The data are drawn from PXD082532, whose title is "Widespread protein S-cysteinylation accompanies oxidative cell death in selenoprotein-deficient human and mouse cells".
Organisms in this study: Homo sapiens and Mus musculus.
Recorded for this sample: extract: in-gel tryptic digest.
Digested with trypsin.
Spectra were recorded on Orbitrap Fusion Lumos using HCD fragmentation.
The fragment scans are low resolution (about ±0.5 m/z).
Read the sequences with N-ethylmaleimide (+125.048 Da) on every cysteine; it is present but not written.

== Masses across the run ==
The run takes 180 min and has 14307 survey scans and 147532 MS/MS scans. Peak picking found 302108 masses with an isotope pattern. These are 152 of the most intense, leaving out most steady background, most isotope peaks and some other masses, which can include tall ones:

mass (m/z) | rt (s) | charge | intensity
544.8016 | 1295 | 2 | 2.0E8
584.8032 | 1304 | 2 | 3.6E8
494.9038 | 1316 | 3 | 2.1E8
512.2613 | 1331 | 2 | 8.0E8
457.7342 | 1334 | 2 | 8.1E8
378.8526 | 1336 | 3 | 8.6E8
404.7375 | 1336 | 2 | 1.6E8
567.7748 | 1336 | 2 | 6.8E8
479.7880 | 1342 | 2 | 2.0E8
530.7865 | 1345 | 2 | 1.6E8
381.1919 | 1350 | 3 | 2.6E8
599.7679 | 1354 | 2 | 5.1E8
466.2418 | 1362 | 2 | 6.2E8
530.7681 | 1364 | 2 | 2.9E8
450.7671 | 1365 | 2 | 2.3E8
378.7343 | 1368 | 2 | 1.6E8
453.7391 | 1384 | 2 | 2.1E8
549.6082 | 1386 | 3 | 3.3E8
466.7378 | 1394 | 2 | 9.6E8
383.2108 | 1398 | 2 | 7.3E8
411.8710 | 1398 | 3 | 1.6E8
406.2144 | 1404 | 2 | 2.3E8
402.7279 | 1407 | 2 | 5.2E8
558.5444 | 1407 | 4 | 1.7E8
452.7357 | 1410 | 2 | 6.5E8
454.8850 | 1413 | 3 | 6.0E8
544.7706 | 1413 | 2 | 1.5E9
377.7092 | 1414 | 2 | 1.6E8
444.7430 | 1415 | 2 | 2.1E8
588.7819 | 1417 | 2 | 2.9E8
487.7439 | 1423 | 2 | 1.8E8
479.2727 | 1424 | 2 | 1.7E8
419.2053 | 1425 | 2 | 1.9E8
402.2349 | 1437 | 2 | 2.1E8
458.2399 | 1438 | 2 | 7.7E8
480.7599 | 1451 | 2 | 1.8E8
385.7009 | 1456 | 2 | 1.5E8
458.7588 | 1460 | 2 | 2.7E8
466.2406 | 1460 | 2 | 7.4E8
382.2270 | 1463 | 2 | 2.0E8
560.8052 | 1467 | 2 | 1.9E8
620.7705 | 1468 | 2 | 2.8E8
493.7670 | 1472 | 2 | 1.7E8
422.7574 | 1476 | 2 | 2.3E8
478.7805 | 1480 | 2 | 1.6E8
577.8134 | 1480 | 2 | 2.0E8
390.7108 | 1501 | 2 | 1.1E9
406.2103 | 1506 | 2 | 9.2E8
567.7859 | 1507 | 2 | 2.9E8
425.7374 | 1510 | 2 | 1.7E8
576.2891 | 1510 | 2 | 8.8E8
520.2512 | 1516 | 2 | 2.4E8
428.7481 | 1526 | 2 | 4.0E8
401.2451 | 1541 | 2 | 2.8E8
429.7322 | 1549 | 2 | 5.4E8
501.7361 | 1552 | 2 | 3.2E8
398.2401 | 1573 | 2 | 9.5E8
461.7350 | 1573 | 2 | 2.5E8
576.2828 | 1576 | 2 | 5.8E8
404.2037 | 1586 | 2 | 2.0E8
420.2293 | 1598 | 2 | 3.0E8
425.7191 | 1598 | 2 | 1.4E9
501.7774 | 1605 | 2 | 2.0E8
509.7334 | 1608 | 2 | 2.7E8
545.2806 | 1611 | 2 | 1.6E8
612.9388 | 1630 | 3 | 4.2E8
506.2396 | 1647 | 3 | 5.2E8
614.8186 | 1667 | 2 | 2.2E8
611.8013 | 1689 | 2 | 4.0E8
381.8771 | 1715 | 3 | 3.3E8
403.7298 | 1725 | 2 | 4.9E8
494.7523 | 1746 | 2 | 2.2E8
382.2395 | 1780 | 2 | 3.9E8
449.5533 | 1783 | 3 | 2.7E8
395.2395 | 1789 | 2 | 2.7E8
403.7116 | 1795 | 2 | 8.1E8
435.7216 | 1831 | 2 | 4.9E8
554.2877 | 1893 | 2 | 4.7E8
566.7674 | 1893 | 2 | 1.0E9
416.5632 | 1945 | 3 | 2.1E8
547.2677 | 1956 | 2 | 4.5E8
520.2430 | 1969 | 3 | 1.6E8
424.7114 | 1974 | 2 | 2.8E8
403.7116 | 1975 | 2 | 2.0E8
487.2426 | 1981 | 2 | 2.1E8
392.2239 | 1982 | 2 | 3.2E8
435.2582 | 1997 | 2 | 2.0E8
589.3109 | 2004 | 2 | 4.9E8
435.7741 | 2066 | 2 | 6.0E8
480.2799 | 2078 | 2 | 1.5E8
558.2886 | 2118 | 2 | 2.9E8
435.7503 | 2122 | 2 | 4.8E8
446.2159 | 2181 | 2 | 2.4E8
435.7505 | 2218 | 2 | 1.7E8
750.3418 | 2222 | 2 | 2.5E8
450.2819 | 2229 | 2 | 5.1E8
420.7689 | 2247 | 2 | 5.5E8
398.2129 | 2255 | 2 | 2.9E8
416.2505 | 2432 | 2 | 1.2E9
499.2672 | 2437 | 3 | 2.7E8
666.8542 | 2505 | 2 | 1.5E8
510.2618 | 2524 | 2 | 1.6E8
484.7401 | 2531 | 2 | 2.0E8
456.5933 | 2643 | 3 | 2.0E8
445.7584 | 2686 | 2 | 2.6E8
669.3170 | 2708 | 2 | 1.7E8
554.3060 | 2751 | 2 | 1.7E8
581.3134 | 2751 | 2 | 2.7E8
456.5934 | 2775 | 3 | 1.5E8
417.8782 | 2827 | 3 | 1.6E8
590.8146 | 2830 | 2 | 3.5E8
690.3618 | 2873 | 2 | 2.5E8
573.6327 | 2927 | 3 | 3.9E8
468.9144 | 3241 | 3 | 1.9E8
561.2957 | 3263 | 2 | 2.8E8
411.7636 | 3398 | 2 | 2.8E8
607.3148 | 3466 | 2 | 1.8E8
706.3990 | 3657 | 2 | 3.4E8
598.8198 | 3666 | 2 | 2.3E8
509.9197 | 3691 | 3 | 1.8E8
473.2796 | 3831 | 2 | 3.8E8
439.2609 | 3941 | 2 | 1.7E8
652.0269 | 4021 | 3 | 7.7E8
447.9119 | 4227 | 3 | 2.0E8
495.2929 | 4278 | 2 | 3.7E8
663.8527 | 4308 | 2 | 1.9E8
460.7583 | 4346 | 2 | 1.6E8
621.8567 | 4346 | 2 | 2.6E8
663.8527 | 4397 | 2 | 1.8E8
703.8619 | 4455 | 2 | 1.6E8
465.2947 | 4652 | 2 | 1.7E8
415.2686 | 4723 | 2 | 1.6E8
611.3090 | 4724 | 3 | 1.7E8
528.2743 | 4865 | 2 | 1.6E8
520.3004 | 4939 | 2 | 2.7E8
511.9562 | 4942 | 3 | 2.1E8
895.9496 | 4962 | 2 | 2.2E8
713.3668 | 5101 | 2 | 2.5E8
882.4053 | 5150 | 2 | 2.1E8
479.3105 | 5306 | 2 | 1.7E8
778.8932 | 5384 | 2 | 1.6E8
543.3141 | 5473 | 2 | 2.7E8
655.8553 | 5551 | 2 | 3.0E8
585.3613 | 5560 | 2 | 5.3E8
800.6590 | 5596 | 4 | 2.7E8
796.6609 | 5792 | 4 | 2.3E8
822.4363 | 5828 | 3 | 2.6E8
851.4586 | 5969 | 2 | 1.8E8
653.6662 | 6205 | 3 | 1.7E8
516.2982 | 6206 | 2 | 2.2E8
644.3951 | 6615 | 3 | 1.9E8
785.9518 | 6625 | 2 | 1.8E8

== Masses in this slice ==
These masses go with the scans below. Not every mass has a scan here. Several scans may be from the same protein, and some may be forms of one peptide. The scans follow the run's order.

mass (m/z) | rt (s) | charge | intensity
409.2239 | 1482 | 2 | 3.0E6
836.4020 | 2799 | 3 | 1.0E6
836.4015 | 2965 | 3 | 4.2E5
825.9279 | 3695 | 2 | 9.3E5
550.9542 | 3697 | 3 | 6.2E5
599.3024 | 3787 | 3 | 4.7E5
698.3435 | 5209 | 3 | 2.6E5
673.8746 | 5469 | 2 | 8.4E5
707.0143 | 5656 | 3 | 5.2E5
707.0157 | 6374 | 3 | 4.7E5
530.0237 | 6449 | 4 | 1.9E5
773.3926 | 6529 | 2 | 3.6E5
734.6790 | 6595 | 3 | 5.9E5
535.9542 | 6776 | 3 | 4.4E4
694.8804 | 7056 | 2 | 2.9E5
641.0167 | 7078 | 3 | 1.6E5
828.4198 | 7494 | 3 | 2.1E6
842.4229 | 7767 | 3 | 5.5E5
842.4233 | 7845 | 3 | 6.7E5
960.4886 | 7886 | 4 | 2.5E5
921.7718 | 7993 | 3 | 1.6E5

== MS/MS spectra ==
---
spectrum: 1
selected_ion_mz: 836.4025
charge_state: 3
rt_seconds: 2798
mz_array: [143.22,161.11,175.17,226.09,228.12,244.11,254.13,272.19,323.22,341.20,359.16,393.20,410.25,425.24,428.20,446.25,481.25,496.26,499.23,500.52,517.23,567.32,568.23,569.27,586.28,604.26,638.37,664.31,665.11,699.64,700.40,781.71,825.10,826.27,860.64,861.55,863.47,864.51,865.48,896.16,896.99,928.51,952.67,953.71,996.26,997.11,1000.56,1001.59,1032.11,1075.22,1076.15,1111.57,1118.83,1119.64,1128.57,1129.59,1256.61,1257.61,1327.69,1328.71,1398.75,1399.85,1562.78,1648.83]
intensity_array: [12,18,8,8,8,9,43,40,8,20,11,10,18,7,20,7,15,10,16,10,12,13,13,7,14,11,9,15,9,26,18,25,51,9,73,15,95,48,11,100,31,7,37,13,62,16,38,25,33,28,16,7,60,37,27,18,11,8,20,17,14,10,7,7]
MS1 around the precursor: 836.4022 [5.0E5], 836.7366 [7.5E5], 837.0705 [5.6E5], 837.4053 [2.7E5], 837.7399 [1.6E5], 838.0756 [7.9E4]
Ions assigned: 175.17: y1 +R, 425.24: y3 +SY, 496.26: y4 +A, 567.32: y5 +A, 638.37: y6 +A, 863.47: y8 +PQ, 1000.56: y9 +H, 1128.57: y10 +Q, 1256.61: y11 +Q, 1327.69: y12 +A, 664.31: y12^2+, 1398.75: y13 +A, 781.71: y14^2+ +Y, 1648.83: y15 +S, 825.10: y15^2+, 860.64: y16^2+ +A, 896.16: y17^2+ +A, 952.67: y18^2+ +L, 996.26: y19^2+ +S, 1075.22: y21^2+ +SA, 1118.83: y22^2+ +S, 272.19: b2 +[+42.0106]-TQ, 359.16: b3 +S, 446.25: b4 +S, 517.23: b5 +A, 604.26: b6 +S, 1111.57: y10-NH3, 254.13: b2-H2O, 341.20: b3-H2O, 428.20: b4-H2O, 499.23: b5-H2O, 586.28: b6-H2O, 928.51: b10-H2O, 244.11: a2, 864.51: y8 iso1, 1001.59: y9 iso1, 1129.59: y10 iso1, 1257.61: y11 iso1, 1328.71: y12 iso1, 1399.85: y13 iso1
Putative IDs: {"[+42.0106]-TQSSASLAASYAAQQHPQAAASYR": "probable"}
Source protein: RNA-binding protein 14 (RBM14, Q96PK6, Homo sapiens)

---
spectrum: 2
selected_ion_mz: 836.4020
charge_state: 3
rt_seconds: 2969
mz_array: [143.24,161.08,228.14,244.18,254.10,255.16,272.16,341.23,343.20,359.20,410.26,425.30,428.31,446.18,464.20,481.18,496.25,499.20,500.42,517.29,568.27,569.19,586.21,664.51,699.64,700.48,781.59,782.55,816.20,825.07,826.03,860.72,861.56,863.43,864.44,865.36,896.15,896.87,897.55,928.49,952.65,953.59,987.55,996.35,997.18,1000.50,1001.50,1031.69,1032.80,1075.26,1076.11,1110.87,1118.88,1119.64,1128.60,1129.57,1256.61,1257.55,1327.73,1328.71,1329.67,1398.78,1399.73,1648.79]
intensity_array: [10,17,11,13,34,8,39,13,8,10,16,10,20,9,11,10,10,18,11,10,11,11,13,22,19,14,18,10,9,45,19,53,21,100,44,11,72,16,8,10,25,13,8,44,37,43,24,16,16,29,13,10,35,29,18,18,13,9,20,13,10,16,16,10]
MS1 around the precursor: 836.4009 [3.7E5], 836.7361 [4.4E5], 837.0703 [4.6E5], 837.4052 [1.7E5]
The same precursor as scan 1, but 3 min later. Shared peaks include scan 1's y15, y15^2+, y16^2+, y17^2+, y18^2+, y19^2+, y21^2+ and y22^2+.
Ions assigned: 425.30: y3 +SYR, 496.25: y4 +A, 863.43: y8, 1000.50: y9 +H, 1128.60: y10 +Q, 1256.61: y11 +Q, 1327.73: y12 +A, 664.51: y12^2+, 1398.78: y13 +A, 781.59: y14^2+ +Y, 1648.79: y15 +S, 825.07: y15^2+, 860.72: y16^2+ +A, 896.15: y17^2+ +A, 952.65: y18^2+ +L, 996.35: y19^2+ +S, 1031.69: y20^2+ +A, 1075.26: y21^2+ +S, 1118.88: y22^2+ +S, 272.16: b2 +[+42.0106]-TQ, 359.20: b3 +S, 446.18: b4 +S, 517.29: b5 +A, 254.10: b2-H2O, 341.23: b3-H2O, 499.20: b5-H2O, 586.21: b6-H2O, 928.49: b10-H2O, 244.18: a2, 864.44: y8 iso1, 1001.50: y9 iso1, 1257.55: y11 iso1, 1328.71: y12 iso1, 1399.73: y13 iso1
Putative IDs: {"[+42.0106]-TQSSASLAASYAAQQHPQAAASYR": "probable"}
Source protein: RNA-binding protein 14 (RBM14, Q96PK6, Homo sapiens)

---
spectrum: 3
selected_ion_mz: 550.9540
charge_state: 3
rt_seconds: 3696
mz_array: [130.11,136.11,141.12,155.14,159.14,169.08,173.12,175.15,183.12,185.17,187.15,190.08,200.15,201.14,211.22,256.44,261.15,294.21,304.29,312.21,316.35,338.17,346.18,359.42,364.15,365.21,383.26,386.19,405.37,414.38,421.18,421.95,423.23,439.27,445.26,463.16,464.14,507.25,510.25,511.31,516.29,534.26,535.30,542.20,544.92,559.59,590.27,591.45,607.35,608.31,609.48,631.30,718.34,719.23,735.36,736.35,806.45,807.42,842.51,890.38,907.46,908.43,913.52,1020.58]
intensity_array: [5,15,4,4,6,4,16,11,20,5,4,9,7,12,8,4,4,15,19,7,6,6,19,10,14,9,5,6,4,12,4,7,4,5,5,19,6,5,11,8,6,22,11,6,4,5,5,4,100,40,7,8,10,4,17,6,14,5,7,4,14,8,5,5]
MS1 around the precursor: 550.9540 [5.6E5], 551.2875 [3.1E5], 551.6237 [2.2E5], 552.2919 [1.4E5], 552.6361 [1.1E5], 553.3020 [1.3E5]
Ions assigned: 175.15: y1 +R, 338.17: y2 +Y, 439.27: y3 +T, 510.25: y4 +A, 607.35: y5 +P, 304.29: y5^2+, 735.36: y6 +Q, 806.45: y7 +A, 907.46: y8 +T, 1020.58: y9 +L, 201.14: b2 +[+42.0106]-AS, 364.15: b3 +Y, 463.16: b4 +V, 534.26: b5 +A, 631.30: b6 +P, 423.23: b8^2+ +LT, 421.18: y3-H2O, 590.27: y5-NH3, 718.34: y6-NH3, 183.12: b2-H2O, 346.18: b3-H2O, 516.29: b5-H2O, 414.38: b8-H2O^2+, 173.12: a2, 136.11: imm. Y, 464.14: b4 iso1, 608.31: y5 iso1, 719.23: y6-NH3 iso1, 736.35: y6 iso1, 807.42: y7 iso1, 908.43: y8 iso1
Putative IDs: {"[+42.0106]-ASYVAPLTAQPATYR": "probable"}
Source protein: RNA-binding protein 14 (RBM14, Q96PK6, Homo sapiens)

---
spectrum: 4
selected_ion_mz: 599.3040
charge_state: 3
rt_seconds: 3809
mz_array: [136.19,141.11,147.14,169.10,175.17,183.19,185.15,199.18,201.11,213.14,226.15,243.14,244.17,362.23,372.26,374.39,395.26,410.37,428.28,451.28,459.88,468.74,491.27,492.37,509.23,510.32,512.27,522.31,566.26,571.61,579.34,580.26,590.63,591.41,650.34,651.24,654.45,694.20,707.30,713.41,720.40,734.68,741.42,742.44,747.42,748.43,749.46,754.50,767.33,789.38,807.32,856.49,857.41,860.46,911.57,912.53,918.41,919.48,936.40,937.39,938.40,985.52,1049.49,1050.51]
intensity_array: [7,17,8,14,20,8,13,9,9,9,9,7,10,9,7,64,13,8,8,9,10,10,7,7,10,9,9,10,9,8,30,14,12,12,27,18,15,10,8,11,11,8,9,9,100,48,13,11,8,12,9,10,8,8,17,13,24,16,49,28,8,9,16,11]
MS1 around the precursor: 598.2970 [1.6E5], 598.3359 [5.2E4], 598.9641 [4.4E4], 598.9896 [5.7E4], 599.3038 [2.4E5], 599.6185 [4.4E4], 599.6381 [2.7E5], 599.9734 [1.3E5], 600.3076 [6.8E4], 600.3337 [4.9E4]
Ions assigned: 175.17: y1 +R, 451.28: y3 +LY, 522.31: y4 +A, 579.34: y5 +G, 650.34: y6 +A, 747.42: y7 +P, 374.39: y7^2+, 860.46: y8 +L, 243.14: b2 +[+42.0106]-LS, 509.23: b4 +HE, 566.26: b5 +G, 720.40: b7 +PG, 807.32: b8 +S, 936.40: b9 +E, 468.74: b9^2+, 1049.49: b10 +L, 362.23: b3-H2O, 491.27: b4-H2O, 789.38: b8-H2O, 395.26: b8-H2O^2+, 918.41: b9-H2O, 459.88: b9-H2O^2+, 226.15: y3^2+ or b2-NH3, 136.19: imm. Y, 580.26: y5 iso1, 748.43: y7 iso1, 919.48: b9-H2O iso1, 937.39: b9 iso1, 1050.51: b10 iso1
Putative IDs: {"[+42.0106]-LSHEGPGSELPAGALYR": "possible"}
Source protein: Dynactin subunit 1 (DCTN1, Q14203, Homo sapiens), if the peptide is right

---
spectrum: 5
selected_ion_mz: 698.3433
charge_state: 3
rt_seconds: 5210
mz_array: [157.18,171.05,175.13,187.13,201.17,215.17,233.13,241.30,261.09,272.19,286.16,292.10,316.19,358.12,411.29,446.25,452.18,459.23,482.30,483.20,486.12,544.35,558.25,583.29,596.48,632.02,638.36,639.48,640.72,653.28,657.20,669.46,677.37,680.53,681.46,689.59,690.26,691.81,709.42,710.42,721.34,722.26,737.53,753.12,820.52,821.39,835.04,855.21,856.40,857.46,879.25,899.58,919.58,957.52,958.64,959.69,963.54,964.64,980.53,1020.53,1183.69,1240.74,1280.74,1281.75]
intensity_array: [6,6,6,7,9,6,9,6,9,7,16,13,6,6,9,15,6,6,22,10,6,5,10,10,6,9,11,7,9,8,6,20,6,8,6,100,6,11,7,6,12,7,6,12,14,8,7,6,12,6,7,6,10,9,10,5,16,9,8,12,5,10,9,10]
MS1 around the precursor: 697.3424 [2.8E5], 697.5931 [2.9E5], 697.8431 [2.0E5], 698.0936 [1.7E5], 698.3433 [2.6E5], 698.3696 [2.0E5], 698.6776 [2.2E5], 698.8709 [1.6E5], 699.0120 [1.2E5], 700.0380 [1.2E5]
Ions assigned: 175.13: y1 +R, 446.25: y4 +PSS, 583.29: y5 +H, 292.10: y5^2+, 963.54: y9, 482.30: y9^2+, 596.48: y10^2+ +C, 753.12: y13^2+ +AEL, 855.21: y15^2+ +GM[+15.9949], 171.05: b2 +LG, 286.16: b3 +D, 157.18: y1-H2O, 964.64: y9 iso1
Putative IDs: {"LGDVGM[+15.9949]AELCPGLLHPSSR": "confident"}
Source protein: Ribonuclease inhibitor (RNH1, P13489, Homo sapiens)

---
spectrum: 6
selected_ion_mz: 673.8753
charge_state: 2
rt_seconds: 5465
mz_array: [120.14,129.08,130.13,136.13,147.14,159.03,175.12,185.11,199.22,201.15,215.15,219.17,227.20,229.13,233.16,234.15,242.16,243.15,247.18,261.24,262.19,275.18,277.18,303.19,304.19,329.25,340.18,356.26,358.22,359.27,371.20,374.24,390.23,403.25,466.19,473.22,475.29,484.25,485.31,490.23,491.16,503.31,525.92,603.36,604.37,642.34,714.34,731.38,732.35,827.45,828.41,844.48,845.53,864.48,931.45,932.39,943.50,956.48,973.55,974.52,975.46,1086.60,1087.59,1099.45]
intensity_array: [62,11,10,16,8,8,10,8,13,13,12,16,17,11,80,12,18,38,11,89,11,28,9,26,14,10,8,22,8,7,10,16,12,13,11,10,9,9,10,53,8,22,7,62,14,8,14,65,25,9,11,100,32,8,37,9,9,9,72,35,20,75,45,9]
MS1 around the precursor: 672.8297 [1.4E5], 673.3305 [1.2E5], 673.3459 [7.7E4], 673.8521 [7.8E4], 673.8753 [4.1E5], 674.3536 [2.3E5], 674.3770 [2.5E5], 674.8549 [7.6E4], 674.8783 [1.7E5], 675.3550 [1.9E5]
Ions assigned: 175.12: y1 +R, 403.25: y3 +NN, 490.23: y4 +S, 603.36: y5 +I, 731.38: y6 +Q, 844.48: y7 +L, 973.55: y8 +E, 1086.60: y9 +L, 261.24: b2 +FL, 374.24: b3 +L, 503.31: b4 +E, 473.22: y4-NH3, 714.34: y6-NH3, 827.45: y7-NH3, 956.48: y8-NH3, 243.15: b2-H2O, 356.26: b3-H2O, 485.31: b4-H2O, 233.16: a2, 475.29: a4, 491.16: y4 iso1, 604.37: y5 iso1, 732.35: y6 iso1, 845.53: y7 iso1, 974.52: y8 iso1, 1087.59: y9 iso1
Putative IDs: {"FLLELQISNNR": "confident"}
Source protein: Ribonuclease inhibitor (RNH1, P13489, Homo sapiens)

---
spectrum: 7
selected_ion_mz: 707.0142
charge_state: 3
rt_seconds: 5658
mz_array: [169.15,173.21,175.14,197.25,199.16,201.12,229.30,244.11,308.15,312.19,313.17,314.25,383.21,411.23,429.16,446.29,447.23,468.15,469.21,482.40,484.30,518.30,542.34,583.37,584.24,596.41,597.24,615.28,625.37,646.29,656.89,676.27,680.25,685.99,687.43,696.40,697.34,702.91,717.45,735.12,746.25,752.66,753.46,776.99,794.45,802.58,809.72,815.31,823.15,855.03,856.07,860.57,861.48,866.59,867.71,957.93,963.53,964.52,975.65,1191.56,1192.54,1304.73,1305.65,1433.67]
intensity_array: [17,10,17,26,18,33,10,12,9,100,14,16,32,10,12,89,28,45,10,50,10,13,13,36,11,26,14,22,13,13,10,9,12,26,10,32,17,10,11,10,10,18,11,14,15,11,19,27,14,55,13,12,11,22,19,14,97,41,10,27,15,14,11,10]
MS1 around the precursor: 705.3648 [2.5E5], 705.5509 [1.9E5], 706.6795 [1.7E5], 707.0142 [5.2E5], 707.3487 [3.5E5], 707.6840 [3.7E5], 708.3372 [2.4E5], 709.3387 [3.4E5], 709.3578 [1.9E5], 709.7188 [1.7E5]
Compared with scan 5, this peptide measures about 26.01 Da heavier. The peaks in common include that scan's y1, y4, y5, y9, y9^2+, y10^2+ and y15^2+. Shifted by that mass: that scan's b2 to 197.25, b3 to 312.19.
Ions assigned: 175.14: y1 +R, 446.29: y4 +PSS, 583.37: y5 +H, 696.40: y6 +L, 809.72: y7 +L, 866.59: y8 +G, 963.53: y9 +P, 482.40: y9^2+, 1191.56: y10 +C, 596.41: y10^2+, 1304.73: y11 +L, 1433.67: y12 +E, 717.45: y12^2+, 855.03: y15^2+ +GM[+15.9949]A, 197.25: b2 +[+26.0157]-LG, 312.19: b3 +D, 411.23: b4 +V, 468.15: b5 +G, 615.28: b6 +M[+15.9949], 815.31: b8 +AE, 244.11: y2-H2O, 429.16: y4-NH3, 169.15: a2, 383.21: a4, 447.23: y4 iso1, 469.21: b5 iso1, 584.24: y5 iso1, 697.34: y6 iso1, 964.52: y9 iso1, 1192.54: y10 iso1, 1305.65: y11 iso1
Putative IDs: {"[+26.0157]-LGDVGM[+15.9949]AELCPGLLHPSSR": "probable"}
Source protein: Ribonuclease inhibitor (RNH1, P13489, Homo sapiens)

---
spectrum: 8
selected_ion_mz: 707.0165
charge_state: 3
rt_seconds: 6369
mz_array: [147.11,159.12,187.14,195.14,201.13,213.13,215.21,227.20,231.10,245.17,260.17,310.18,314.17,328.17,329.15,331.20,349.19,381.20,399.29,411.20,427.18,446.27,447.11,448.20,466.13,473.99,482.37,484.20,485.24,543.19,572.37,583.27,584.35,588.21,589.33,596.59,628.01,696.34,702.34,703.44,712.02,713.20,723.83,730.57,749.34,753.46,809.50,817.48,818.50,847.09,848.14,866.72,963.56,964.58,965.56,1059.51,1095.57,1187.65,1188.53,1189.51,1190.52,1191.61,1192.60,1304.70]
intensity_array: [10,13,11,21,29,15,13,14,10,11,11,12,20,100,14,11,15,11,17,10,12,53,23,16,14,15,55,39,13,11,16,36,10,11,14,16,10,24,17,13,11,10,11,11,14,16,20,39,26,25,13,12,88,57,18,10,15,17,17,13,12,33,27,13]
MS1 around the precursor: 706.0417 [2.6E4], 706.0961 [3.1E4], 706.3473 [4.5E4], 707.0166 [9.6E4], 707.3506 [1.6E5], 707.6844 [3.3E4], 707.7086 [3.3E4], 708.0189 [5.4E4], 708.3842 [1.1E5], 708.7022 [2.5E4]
Compared with scan 5, this peptide measures about 26.02 Da heavier. Shared peaks include scan 5's y4, y5, y9, y9^2+ and y10^2+.
Ions assigned: 349.19: y3 +SSR, 446.27: y4 +P, 583.27: y5 +H, 696.34: y6 +L, 809.50: y7 +L, 963.56: y9 +PG, 482.37: y9^2+, 1191.61: y10 +C, 596.59: y10^2+, 1304.70: y11 +L, 847.09: y15^2+, 213.13: b2 +[+42.0106]-LG, 328.17: b3 +D, 427.18: b4 +V, 484.20: b5 +G, 245.17: y2-NH3, 331.20: y3-H2O, 195.14: b2-H2O, 310.18: b3-H2O, 485.24: b5 iso1, 584.35: y5 iso1, 964.58: y9 iso1, 1192.60: y10 iso1
Putative IDs: {"[+42.0106]-LGDVGMAELCPGLLHPSSR": "probable"}
Source protein: Ribonuclease inhibitor (RNH1, P13489, Homo sapiens)

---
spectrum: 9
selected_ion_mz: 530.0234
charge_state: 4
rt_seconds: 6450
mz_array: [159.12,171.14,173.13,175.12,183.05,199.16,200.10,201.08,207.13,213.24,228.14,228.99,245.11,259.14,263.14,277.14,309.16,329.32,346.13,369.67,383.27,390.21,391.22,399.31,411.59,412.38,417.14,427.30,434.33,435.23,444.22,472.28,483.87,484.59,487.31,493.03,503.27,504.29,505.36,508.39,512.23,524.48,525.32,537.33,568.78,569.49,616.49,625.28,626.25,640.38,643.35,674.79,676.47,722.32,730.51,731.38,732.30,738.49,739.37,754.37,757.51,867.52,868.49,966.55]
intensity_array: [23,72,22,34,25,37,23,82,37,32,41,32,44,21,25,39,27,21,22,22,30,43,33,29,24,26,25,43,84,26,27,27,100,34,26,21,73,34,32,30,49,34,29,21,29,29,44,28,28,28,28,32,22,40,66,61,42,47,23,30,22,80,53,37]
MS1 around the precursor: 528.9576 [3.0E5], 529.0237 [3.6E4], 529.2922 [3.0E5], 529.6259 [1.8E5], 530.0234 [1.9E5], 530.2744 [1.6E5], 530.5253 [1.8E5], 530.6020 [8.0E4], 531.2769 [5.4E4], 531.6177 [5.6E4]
Ions assigned: 412.38: y3 +HKK, 263.14: y4^2+ +I, 640.38: y5 +D, 867.52: y8 +GGL, 966.55: y9 +V, 483.87: y9^2+, 568.78: y11^2+ +AV, 201.08: b2 +IS, 626.25: b10^2+, 508.39: y4-NH3, 183.05: b2-H2O, 730.51: b13-H2O^2+, 173.13: a2, 868.49: y8 iso1
Putative IDs: {"ISFEEFCAVVGGLDIHKK": "probable"}
Source protein: Calcineurin subunit B type 1 (PPP3R1, P63098, Homo sapiens)

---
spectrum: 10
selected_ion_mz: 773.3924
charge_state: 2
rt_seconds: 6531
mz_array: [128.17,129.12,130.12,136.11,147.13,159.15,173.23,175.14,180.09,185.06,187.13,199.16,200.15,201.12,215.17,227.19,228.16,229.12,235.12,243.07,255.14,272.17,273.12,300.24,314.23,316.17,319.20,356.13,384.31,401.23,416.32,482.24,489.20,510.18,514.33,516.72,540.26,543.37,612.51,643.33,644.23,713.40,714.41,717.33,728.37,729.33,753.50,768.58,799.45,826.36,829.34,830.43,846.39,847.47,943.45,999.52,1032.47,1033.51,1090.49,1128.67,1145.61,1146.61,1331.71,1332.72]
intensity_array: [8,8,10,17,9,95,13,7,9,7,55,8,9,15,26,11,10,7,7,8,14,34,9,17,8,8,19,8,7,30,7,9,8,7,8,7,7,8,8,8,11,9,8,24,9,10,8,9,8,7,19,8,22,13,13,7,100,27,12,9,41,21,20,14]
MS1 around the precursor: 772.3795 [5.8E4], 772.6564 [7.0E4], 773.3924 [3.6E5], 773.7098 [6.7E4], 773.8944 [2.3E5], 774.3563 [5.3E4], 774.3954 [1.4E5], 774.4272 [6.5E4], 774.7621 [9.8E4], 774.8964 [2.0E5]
Ions assigned: 147.13: y1 +K, 319.20: y3 +TA, 489.20: y5 +GI, 717.33: y6 +C, 846.39: y7 +E, 1032.47: y8 +W, 516.72: y8^2+, 1145.61: y9 +I, 1331.71: y10 +W, 215.17: b2 +TL, 401.23: b3 +W, 514.33: b4 +I, 130.12: y1-NH3, 200.15: y2-H2O, 201.12: y2-NH3, 187.13: a2, 829.34: b6 or y7-NH3, 159.15: imm. W, 847.47: y7 iso1, 1033.51: y8 iso1, 1146.61: y9 iso1, 1332.72: y10 iso1
Putative IDs: {"TLWIWECGITAK": "confident"}
Source protein: Ribonuclease inhibitor (RNH1, P13489, Homo sapiens)

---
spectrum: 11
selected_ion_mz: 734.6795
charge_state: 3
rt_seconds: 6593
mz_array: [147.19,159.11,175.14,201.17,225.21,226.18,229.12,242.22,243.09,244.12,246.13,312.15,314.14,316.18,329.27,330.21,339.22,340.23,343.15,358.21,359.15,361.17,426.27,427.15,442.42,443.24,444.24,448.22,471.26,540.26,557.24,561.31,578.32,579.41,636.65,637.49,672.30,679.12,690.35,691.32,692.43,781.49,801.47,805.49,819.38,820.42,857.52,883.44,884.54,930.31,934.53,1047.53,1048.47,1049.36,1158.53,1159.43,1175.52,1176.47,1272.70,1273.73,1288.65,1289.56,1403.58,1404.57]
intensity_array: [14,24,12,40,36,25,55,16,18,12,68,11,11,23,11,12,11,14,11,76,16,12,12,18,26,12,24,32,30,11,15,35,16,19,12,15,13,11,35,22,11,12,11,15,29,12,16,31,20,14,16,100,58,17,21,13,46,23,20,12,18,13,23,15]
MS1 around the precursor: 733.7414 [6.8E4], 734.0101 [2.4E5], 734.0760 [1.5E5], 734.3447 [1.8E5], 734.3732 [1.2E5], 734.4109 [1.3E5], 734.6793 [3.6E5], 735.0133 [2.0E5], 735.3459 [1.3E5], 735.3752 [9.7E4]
Ions assigned: 175.14: y1 +R, 246.13: y2 +A, 361.17: y3 +D, 448.22: y4 +S, 561.31: y5 +L, 690.35: y6 +E, 819.38: y7 +E, 1047.53: y8 +C, 1175.52: y9 +Q, 1288.65: y10 +I, 1403.58: y11 +D, 243.09: b2 +[+42.0106]-SL, 358.21: b3 +D, 471.26: b4 +I, 578.32: b10^2+, 229.12: y2-NH3, 343.15: y3-H2O, 672.30: y6-H2O, 801.47: y7-H2O, 1158.53: y9-NH3, 579.41: y9-H2O^2+, 857.52: y14-H2O^2+, 340.23: b3-H2O, 781.49: b7-H2O, 330.21: a3, 359.15: b3 iso1, 820.42: y7 iso1, 1048.47: y8 iso1, 1159.43: y9-NH3 iso1, 1176.47: y9 iso1, 1289.56: y10 iso1, 1404.57: y11 iso1
Putative IDs: {"[+42.0106]-SLDIQSLDIQCEELSDAR": "confident"}
Source protein: Ribonuclease inhibitor (RNH1, P13489, Homo sapiens)

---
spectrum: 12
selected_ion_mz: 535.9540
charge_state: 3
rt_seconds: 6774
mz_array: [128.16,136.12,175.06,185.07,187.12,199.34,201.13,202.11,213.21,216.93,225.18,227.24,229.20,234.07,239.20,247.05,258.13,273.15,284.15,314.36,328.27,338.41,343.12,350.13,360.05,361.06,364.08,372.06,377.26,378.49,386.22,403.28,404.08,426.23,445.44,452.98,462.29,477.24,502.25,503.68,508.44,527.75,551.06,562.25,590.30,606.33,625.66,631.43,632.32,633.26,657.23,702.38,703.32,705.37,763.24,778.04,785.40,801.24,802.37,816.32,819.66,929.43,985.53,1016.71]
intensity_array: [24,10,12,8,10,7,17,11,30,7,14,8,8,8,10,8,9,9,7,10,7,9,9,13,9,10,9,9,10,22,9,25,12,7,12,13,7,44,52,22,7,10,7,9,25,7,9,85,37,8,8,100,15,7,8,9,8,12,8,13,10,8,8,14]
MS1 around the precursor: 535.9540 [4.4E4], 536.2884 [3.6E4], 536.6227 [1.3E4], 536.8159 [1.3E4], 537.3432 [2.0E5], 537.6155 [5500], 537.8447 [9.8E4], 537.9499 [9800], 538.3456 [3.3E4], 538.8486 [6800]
Ions assigned: 175.06: y1 +R, 403.28: y3 +VE, 502.25: y4 +V, 631.43: y5 +E, 702.38: y6 +A, 929.43: y8 +NL, 1016.71: y9 +S, 477.24: b4, 590.30: b5 +L, 452.98: b8^2+ +SNL, 386.22: y3-NH3, 213.21: b2-H2O, 350.13: a3, 632.32: y5 iso1, 703.32: y6 iso1
Putative IDs: {"[+42.0106]-STFVLSNLAEVVER": "probable"}
Source protein: F-box only protein 22 (FBXO22, Q8NEZ5, Homo sapiens)

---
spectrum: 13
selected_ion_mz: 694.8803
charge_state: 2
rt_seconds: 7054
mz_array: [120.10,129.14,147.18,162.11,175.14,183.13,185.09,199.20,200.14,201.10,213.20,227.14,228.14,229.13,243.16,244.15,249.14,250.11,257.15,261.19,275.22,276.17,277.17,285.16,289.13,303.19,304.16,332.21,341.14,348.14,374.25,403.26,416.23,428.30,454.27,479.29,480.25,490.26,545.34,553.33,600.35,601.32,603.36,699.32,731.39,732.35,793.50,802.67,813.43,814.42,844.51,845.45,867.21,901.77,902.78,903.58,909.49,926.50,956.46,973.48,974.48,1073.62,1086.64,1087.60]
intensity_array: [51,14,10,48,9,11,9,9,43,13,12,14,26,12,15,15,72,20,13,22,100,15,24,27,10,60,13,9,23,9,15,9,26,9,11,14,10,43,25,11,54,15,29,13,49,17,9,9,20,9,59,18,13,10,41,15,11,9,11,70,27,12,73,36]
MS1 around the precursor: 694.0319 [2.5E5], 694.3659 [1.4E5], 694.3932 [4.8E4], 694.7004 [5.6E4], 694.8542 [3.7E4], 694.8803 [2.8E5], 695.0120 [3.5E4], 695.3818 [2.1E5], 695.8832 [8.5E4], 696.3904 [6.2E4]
Against scan 6, this peptide measures about 42.01 Da heavier. Shared peaks include scan 6's y1, y3, y4, y5, y6, y7, y8 and y9. Shifted by that mass: scan 6's b2 to 303.19, b3 to 416.23, b4 to 545.34.
Ions assigned: 175.14: y1 +R, 289.13: y2 +N, 403.26: y3 +N, 490.26: y4 +S, 603.36: y5 +I, 731.39: y6 +Q, 844.51: y7 +L, 973.48: y8 +E, 1086.64: y9 +L, 600.35: y10^2+ +L, 303.19: b2 +[+42.0106]-FL, 416.23: b3 +L, 545.34: b4 +E, 956.46: y8-NH3, 285.16: b2-H2O, 162.11: a1, 275.22: a2, 120.10: imm. F, 732.35: y6 iso1, 845.45: y7 iso1, 974.48: y8 iso1, 1087.60: y9 iso1
Putative IDs: {"[+42.0106]-FLLELQISNNR": "likely"}
Source protein: Ribonuclease inhibitor (RNH1, P13489, Homo sapiens), if the peptide is right

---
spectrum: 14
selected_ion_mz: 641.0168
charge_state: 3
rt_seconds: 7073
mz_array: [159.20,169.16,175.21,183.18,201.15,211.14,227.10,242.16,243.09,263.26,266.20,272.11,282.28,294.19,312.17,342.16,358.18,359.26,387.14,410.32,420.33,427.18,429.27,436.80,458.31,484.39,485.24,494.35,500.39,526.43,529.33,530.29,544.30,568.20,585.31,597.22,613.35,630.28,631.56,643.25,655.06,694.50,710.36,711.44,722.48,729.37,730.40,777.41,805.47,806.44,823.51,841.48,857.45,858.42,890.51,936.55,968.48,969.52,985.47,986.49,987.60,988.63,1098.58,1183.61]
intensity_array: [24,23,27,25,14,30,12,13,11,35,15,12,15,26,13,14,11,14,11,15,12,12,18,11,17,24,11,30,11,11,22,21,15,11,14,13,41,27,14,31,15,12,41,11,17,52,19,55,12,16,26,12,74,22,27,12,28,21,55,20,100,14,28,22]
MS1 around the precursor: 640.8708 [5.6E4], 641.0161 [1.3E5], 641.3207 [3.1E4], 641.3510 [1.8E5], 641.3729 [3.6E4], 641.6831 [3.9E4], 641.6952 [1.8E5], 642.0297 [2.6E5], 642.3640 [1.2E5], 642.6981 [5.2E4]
Ions assigned: 175.21: y1 +R, 729.37: y5, 857.45: y6 +Q, 429.27: y6^2+, 985.47: y7 +Q, 1098.58: y8 +L, 655.06: y10^2+ +PL, 387.14: b3 +WAE, 500.39: b4 +L, 613.35: b5 +L, 710.36: b6 +P, 823.51: b7 +L, 936.55: b8 +L, 968.48: y7-NH3, 805.47: b7-H2O, 359.26: a3, 585.31: a5, 730.40: y5 iso1, 858.42: y6 iso1, 969.52: y7-NH3 iso1, 986.49: y7 iso1
Putative IDs: {"WAELLPLLQQCQVVR": "confident"}
Source protein: Ribonuclease inhibitor (RNH1, P13489, Homo sapiens)

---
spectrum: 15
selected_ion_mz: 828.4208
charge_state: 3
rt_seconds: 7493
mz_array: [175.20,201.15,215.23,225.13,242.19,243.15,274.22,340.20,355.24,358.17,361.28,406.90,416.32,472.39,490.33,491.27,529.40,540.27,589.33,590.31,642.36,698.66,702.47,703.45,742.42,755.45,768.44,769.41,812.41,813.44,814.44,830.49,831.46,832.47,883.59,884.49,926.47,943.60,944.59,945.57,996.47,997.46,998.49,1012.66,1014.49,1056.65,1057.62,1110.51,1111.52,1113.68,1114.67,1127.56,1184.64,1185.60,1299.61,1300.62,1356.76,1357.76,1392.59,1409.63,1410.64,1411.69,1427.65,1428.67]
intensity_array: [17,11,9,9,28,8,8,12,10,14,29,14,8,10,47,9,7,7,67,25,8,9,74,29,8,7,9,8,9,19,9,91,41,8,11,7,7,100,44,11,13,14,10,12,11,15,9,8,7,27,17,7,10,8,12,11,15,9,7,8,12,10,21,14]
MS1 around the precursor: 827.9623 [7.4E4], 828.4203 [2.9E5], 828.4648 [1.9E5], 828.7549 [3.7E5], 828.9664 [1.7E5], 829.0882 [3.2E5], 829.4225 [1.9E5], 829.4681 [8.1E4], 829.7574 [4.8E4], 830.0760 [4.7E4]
Ions assigned: 175.20: y1 +R, 274.22: y2 +V, 361.28: y3 +S, 490.33: y4 +E, 589.33: y5 +V, 702.47: y6 +L, 830.49: y7 +Q, 943.60: y8 +L, 1056.65: y9 +I, 1113.68: y10 +G, 1356.76: y13 +GDA, 358.17: b3 +ELD, 1014.49: b8, 1127.56: b9 +L, 1299.61: b11 +GD, 1427.65: b13 +AG, 812.41: y7-H2O, 813.44: y7-NH3, 926.47: y8-NH3, 225.13: b2-H2O, 340.20: b3-H2O, 540.27: b5-H2O, 768.44: b7-H2O, 996.47: b8-H2O, 1110.51: b9-NH3, 1409.63: b13-H2O, 1410.64: b13-NH3, 215.23: a2, 997.46: b8-NH3 or b18^2+, 1184.64: b10 or y11, 491.27: y4 iso1, 590.31: y5 iso1, 703.45: y6 iso1, 814.44: y7-NH3 iso1, 831.46: y7 iso1, 944.59: y8 iso1, 1057.62: y9 iso1, 1111.52: b9-NH3 iso1, 1114.67: y10 iso1, 1300.62: b11 iso1, 1357.76: y13 iso1, 1411.69: b13-NH3 iso1, 1428.67: b13 iso1
Putative IDs: {"ELDLSNNCLGDAGILQLVESVR": "confident"}
Source protein: Ribonuclease inhibitor (RNH1, P13489, Homo sapiens)

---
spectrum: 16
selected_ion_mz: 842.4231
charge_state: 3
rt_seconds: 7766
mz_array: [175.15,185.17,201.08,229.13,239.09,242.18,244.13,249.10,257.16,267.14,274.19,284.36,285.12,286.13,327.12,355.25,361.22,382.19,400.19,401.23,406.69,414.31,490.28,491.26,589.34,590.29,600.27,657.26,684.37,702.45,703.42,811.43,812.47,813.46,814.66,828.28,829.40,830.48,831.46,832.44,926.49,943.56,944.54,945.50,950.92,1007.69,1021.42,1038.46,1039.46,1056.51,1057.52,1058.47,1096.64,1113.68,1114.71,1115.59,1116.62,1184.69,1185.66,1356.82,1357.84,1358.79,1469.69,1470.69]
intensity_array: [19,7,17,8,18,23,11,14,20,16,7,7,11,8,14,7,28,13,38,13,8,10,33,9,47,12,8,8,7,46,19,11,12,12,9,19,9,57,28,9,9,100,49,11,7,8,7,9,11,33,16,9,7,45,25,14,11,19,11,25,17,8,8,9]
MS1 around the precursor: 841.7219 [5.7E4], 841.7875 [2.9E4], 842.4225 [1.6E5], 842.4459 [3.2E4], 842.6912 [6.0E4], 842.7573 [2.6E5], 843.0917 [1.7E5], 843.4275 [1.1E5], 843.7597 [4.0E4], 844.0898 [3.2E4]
Compared with scan 15, this peptide measures about 42.01 Da heavier. The peaks in common include that scan's y3, y4, y5, y6, y7, y8, y10 and y13. Shifted by that mass: scan 15's b3 to 400.19, b13 to 1469.69.
Ions assigned: 175.15: y1 +R, 274.19: y2 +V, 361.22: y3 +S, 490.28: y4 +E, 589.34: y5 +V, 702.45: y6 +L, 830.48: y7 +Q, 943.56: y8 +L, 1113.68: y10 +GI, 1184.69: y11 +A, 1356.82: y13 +GD, 285.12: b2 +[+42.0106]-EL, 400.19: b3 +D, 600.27: b5 +LS, 828.28: b7 +NN, 1469.69: b13, 684.37: y6-H2O, 812.47: y7-H2O, 813.46: y7-NH3, 926.49: y8-NH3, 1096.64: y10-NH3, 267.14: b2-H2O, 382.19: b3-H2O, 811.43: b7-NH3, 1038.46: b8-H2O, 1039.46: b8-NH3, 257.16: a2 or y2-NH3, 1056.51: b8 or y9, 401.23: b3 iso1, 491.26: y4 iso1, 590.29: y5 iso1, 703.42: y6 iso1, 829.40: b7 iso1, 831.46: y7 iso1, 944.54: y8 iso1, 1114.71: y10 iso1, 1185.66: y11 iso1, 1357.84: y13 iso1
Putative IDs: {"[+42.0106]-ELDLSNNCLGDAGILQLVESVR": "likely"}
Source protein: Ribonuclease inhibitor (RNH1, P13489, Homo sapiens), if the peptide is right

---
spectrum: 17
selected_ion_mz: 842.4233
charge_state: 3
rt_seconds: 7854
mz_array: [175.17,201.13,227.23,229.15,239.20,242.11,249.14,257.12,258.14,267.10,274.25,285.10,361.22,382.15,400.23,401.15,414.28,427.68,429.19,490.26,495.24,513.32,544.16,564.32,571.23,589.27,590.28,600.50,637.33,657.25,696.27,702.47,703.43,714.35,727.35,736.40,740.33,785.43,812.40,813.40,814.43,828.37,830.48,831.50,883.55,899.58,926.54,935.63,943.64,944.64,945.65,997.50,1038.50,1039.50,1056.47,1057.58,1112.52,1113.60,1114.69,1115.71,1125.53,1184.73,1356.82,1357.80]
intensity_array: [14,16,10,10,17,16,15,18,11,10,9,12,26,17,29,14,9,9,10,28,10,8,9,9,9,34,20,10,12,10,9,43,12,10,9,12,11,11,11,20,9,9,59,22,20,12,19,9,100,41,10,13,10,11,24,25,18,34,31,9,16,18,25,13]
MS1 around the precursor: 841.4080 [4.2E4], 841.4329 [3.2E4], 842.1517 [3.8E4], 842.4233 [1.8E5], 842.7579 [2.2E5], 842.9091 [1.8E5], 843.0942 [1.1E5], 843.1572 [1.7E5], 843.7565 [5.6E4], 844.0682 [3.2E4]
Against scan 15, the neutral mass is about 42.01 Da heavier. The peaks in common include scan 15's y3, y4, y5, y6, y7, y8, y10 and y13. Moved by the same mass: that scan's b3 to 400.23, b8 to 1056.47.
Ions assigned: 175.17: y1 +R, 274.25: y2 +V, 361.22: y3 +S, 490.26: y4 +E, 589.27: y5 +V, 702.47: y6 +L, 830.48: y7 +Q, 943.64: y8 +L, 1113.60: y10 +GI, 1184.73: y11 +A, 1356.82: y13 +GD, 285.10: b2 +[+42.0106]-EL, 400.23: b3 +D, 513.32: b4 +L, 714.35: b6 +SN, 828.37: b7 +N, 1056.47: b8 +C, 926.54: y8-NH3, 267.10: b2-H2O, 382.15: b3-H2O, 495.24: b4-H2O, 696.27: b6-H2O, 703.43: y6 iso1, 831.50: y7 iso1, 944.64: y8 iso1, 1357.80: y13 iso1
Putative IDs: {"[+42.0106]-ELDLSNNCLGDAGILQLVESVR": "likely"}
Source protein: Ribonuclease inhibitor (RNH1, P13489, Homo sapiens), if the peptide is right

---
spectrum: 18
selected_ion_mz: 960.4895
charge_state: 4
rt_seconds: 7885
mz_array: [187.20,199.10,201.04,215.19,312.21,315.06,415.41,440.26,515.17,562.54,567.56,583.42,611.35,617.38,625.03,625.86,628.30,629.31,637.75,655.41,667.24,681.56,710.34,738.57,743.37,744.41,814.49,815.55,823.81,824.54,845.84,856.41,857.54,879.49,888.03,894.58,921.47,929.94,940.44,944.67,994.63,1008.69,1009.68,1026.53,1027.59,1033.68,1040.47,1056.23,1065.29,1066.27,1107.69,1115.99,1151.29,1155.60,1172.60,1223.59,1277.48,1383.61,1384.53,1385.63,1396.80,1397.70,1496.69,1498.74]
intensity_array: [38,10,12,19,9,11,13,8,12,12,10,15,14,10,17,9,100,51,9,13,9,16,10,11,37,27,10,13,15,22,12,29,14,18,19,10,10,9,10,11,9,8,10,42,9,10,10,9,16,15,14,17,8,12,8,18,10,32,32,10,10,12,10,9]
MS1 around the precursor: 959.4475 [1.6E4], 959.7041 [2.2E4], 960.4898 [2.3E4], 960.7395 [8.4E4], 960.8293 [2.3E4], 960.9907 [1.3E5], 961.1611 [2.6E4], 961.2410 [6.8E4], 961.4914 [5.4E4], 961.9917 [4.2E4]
Ions assigned: 628.30: y4, 743.37: y5 +D, 856.41: y6 +L, 1026.53: y8 +GL, 1155.60: y9 +E, 1383.61: y10 +C, 1496.69: y11 +L, 215.19: b2 +TL, 312.21: b3 +P, 1033.68: b9, 617.38: b11^2+ +LS, 1172.60: b22^2+, 879.49: b8-NH3, 187.20: a2, 629.31: y4 iso1, 857.54: y6 iso1, 1027.59: y8 iso1, 1384.53: y10 iso1
Putative IDs: {"TLPTLQELHLSDNLLGDAGLQLLCEGLLDPQCR": "probable"}
Source protein: Ribonuclease inhibitor (RNH1, P13489, Homo sapiens)

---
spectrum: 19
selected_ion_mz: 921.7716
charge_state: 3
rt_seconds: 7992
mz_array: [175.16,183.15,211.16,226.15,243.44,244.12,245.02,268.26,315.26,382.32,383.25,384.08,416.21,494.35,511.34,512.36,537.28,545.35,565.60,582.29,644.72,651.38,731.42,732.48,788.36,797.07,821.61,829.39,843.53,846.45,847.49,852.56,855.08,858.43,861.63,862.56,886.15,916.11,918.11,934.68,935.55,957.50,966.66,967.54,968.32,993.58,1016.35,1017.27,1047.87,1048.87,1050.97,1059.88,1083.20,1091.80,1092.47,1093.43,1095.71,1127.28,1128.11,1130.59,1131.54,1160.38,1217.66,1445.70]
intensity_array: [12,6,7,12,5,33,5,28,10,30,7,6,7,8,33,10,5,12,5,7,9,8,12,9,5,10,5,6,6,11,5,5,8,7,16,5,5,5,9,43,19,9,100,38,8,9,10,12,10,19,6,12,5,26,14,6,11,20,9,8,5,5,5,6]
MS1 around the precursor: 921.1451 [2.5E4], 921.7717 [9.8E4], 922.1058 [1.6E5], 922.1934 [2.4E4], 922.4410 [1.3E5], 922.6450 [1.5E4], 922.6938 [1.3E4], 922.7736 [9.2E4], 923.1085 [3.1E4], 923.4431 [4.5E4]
Ions assigned: 175.16: y1 +R, 416.21: y3 +IK, 545.35: y4 +E, 731.42: y6 +AD, 846.45: y7 +D, 993.58: y8 +F, 1130.59: y9 +H, 1217.66: y10 +S, 1445.70: y11 +C, 797.07: y12^2+ +M[+15.9949], 861.63: y13^2+ +E, 918.11: y14^2+ +L, 966.66: y15^2+ +P, 644.72: y15^3+, 1047.87: y16^2+ +Y, 1091.80: y17^2+ +S, 1127.28: y18^2+ +A, 268.26: b1 +[+210.1984]-G, 382.32: b2 +N, 511.34: b3 +E, 582.29: b4 +A, 886.15: b13^2+, 1017.27: b15^2+ +FD, 829.39: y7-NH3, 852.56: y13-H2O^2+, 957.50: y15-H2O^2+, 494.35: b3-NH3, 916.11: p-H2O^3+, 383.25: b2 iso1, 512.36: b3 iso1, 847.49: y7 iso1, 1131.54: y9 iso1
Putative IDs: {"[+210.1984]-GNEASYPLEM[+15.9949]CSHFDADEIKR": "probable"}
Source protein: Calcineurin subunit B type 1 (PPP3R1, P63098, Homo sapiens)

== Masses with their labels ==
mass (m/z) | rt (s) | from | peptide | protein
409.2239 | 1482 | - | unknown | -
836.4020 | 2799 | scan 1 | [+42.0106]-TQSSASLAASYAAQQHPQAAASYR | RBM14
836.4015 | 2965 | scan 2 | [+42.0106]-TQSSASLAASYAAQQHPQAAASYR | RBM14
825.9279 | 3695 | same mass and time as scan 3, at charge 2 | [+42.0106]-ASYVAPLTAQPATYR | RBM14
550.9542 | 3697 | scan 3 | [+42.0106]-ASYVAPLTAQPATYR | RBM14
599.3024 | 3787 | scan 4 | [+42.0106]-LSHEGPGSELPAGALYR (uncertain) | DCTN1, if the peptide is right
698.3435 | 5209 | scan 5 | LGDVGM[+15.9949]AELCPGLLHPSSR | RNH1
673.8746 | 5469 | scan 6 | FLLELQISNNR | RNH1
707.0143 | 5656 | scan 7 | [+26.0157]-LGDVGM[+15.9949]AELCPGLLHPSSR | RNH1
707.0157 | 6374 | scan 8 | [+42.0106]-LGDVGMAELCPGLLHPSSR | RNH1
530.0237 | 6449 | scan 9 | ISFEEFCAVVGGLDIHKK | PPP3R1
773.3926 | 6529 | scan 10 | TLWIWECGITAK | RNH1
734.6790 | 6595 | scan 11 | [+42.0106]-SLDIQSLDIQCEELSDAR | RNH1
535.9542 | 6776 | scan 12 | [+42.0106]-STFVLSNLAEVVER | FBXO22
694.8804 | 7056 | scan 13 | [+42.0106]-FLLELQISNNR (uncertain) | RNH1, if the peptide is right
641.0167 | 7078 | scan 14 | WAELLPLLQQCQVVR | RNH1
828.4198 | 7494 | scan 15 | ELDLSNNCLGDAGILQLVESVR | RNH1
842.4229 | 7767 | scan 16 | [+42.0106]-ELDLSNNCLGDAGILQLVESVR (uncertain) | RNH1, if the peptide is right
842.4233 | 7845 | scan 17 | [+42.0106]-ELDLSNNCLGDAGILQLVESVR (uncertain) | RNH1, if the peptide is right
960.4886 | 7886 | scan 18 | TLPTLQELHLSDNLLGDAGLQLLCEGLLDPQCR | RNH1
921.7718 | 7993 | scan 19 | [+210.1984]-GNEASYPLEM[+15.9949]CSHFDADEIKR | PPP3R1

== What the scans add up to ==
- Scans 1, 2 and 3: 2 peptides of RNA-binding protein 14 (RBM14, Q96PK6, Homo sapiens). These scans cover residues 224-238 and 518-541 of its 669 residues.
- Scans 5, 6, 7, 8, 10, 11, 14, 15 and 18: 7 peptides of Ribonuclease inhibitor (RNH1, P13489, Homo sapiens). These scans cover residues 2-34, 111-143, 239-257, 260-271, 342-352 and 402-423 of its 461 residues. Scans 13, 16 and 17 may belong here too.
- Scans 9 and 19: 2 peptides of Calcineurin subunit B type 1 (PPP3R1, P63098, Homo sapiens). These scans cover residues 2-22 and 148-165 of its 170 residues.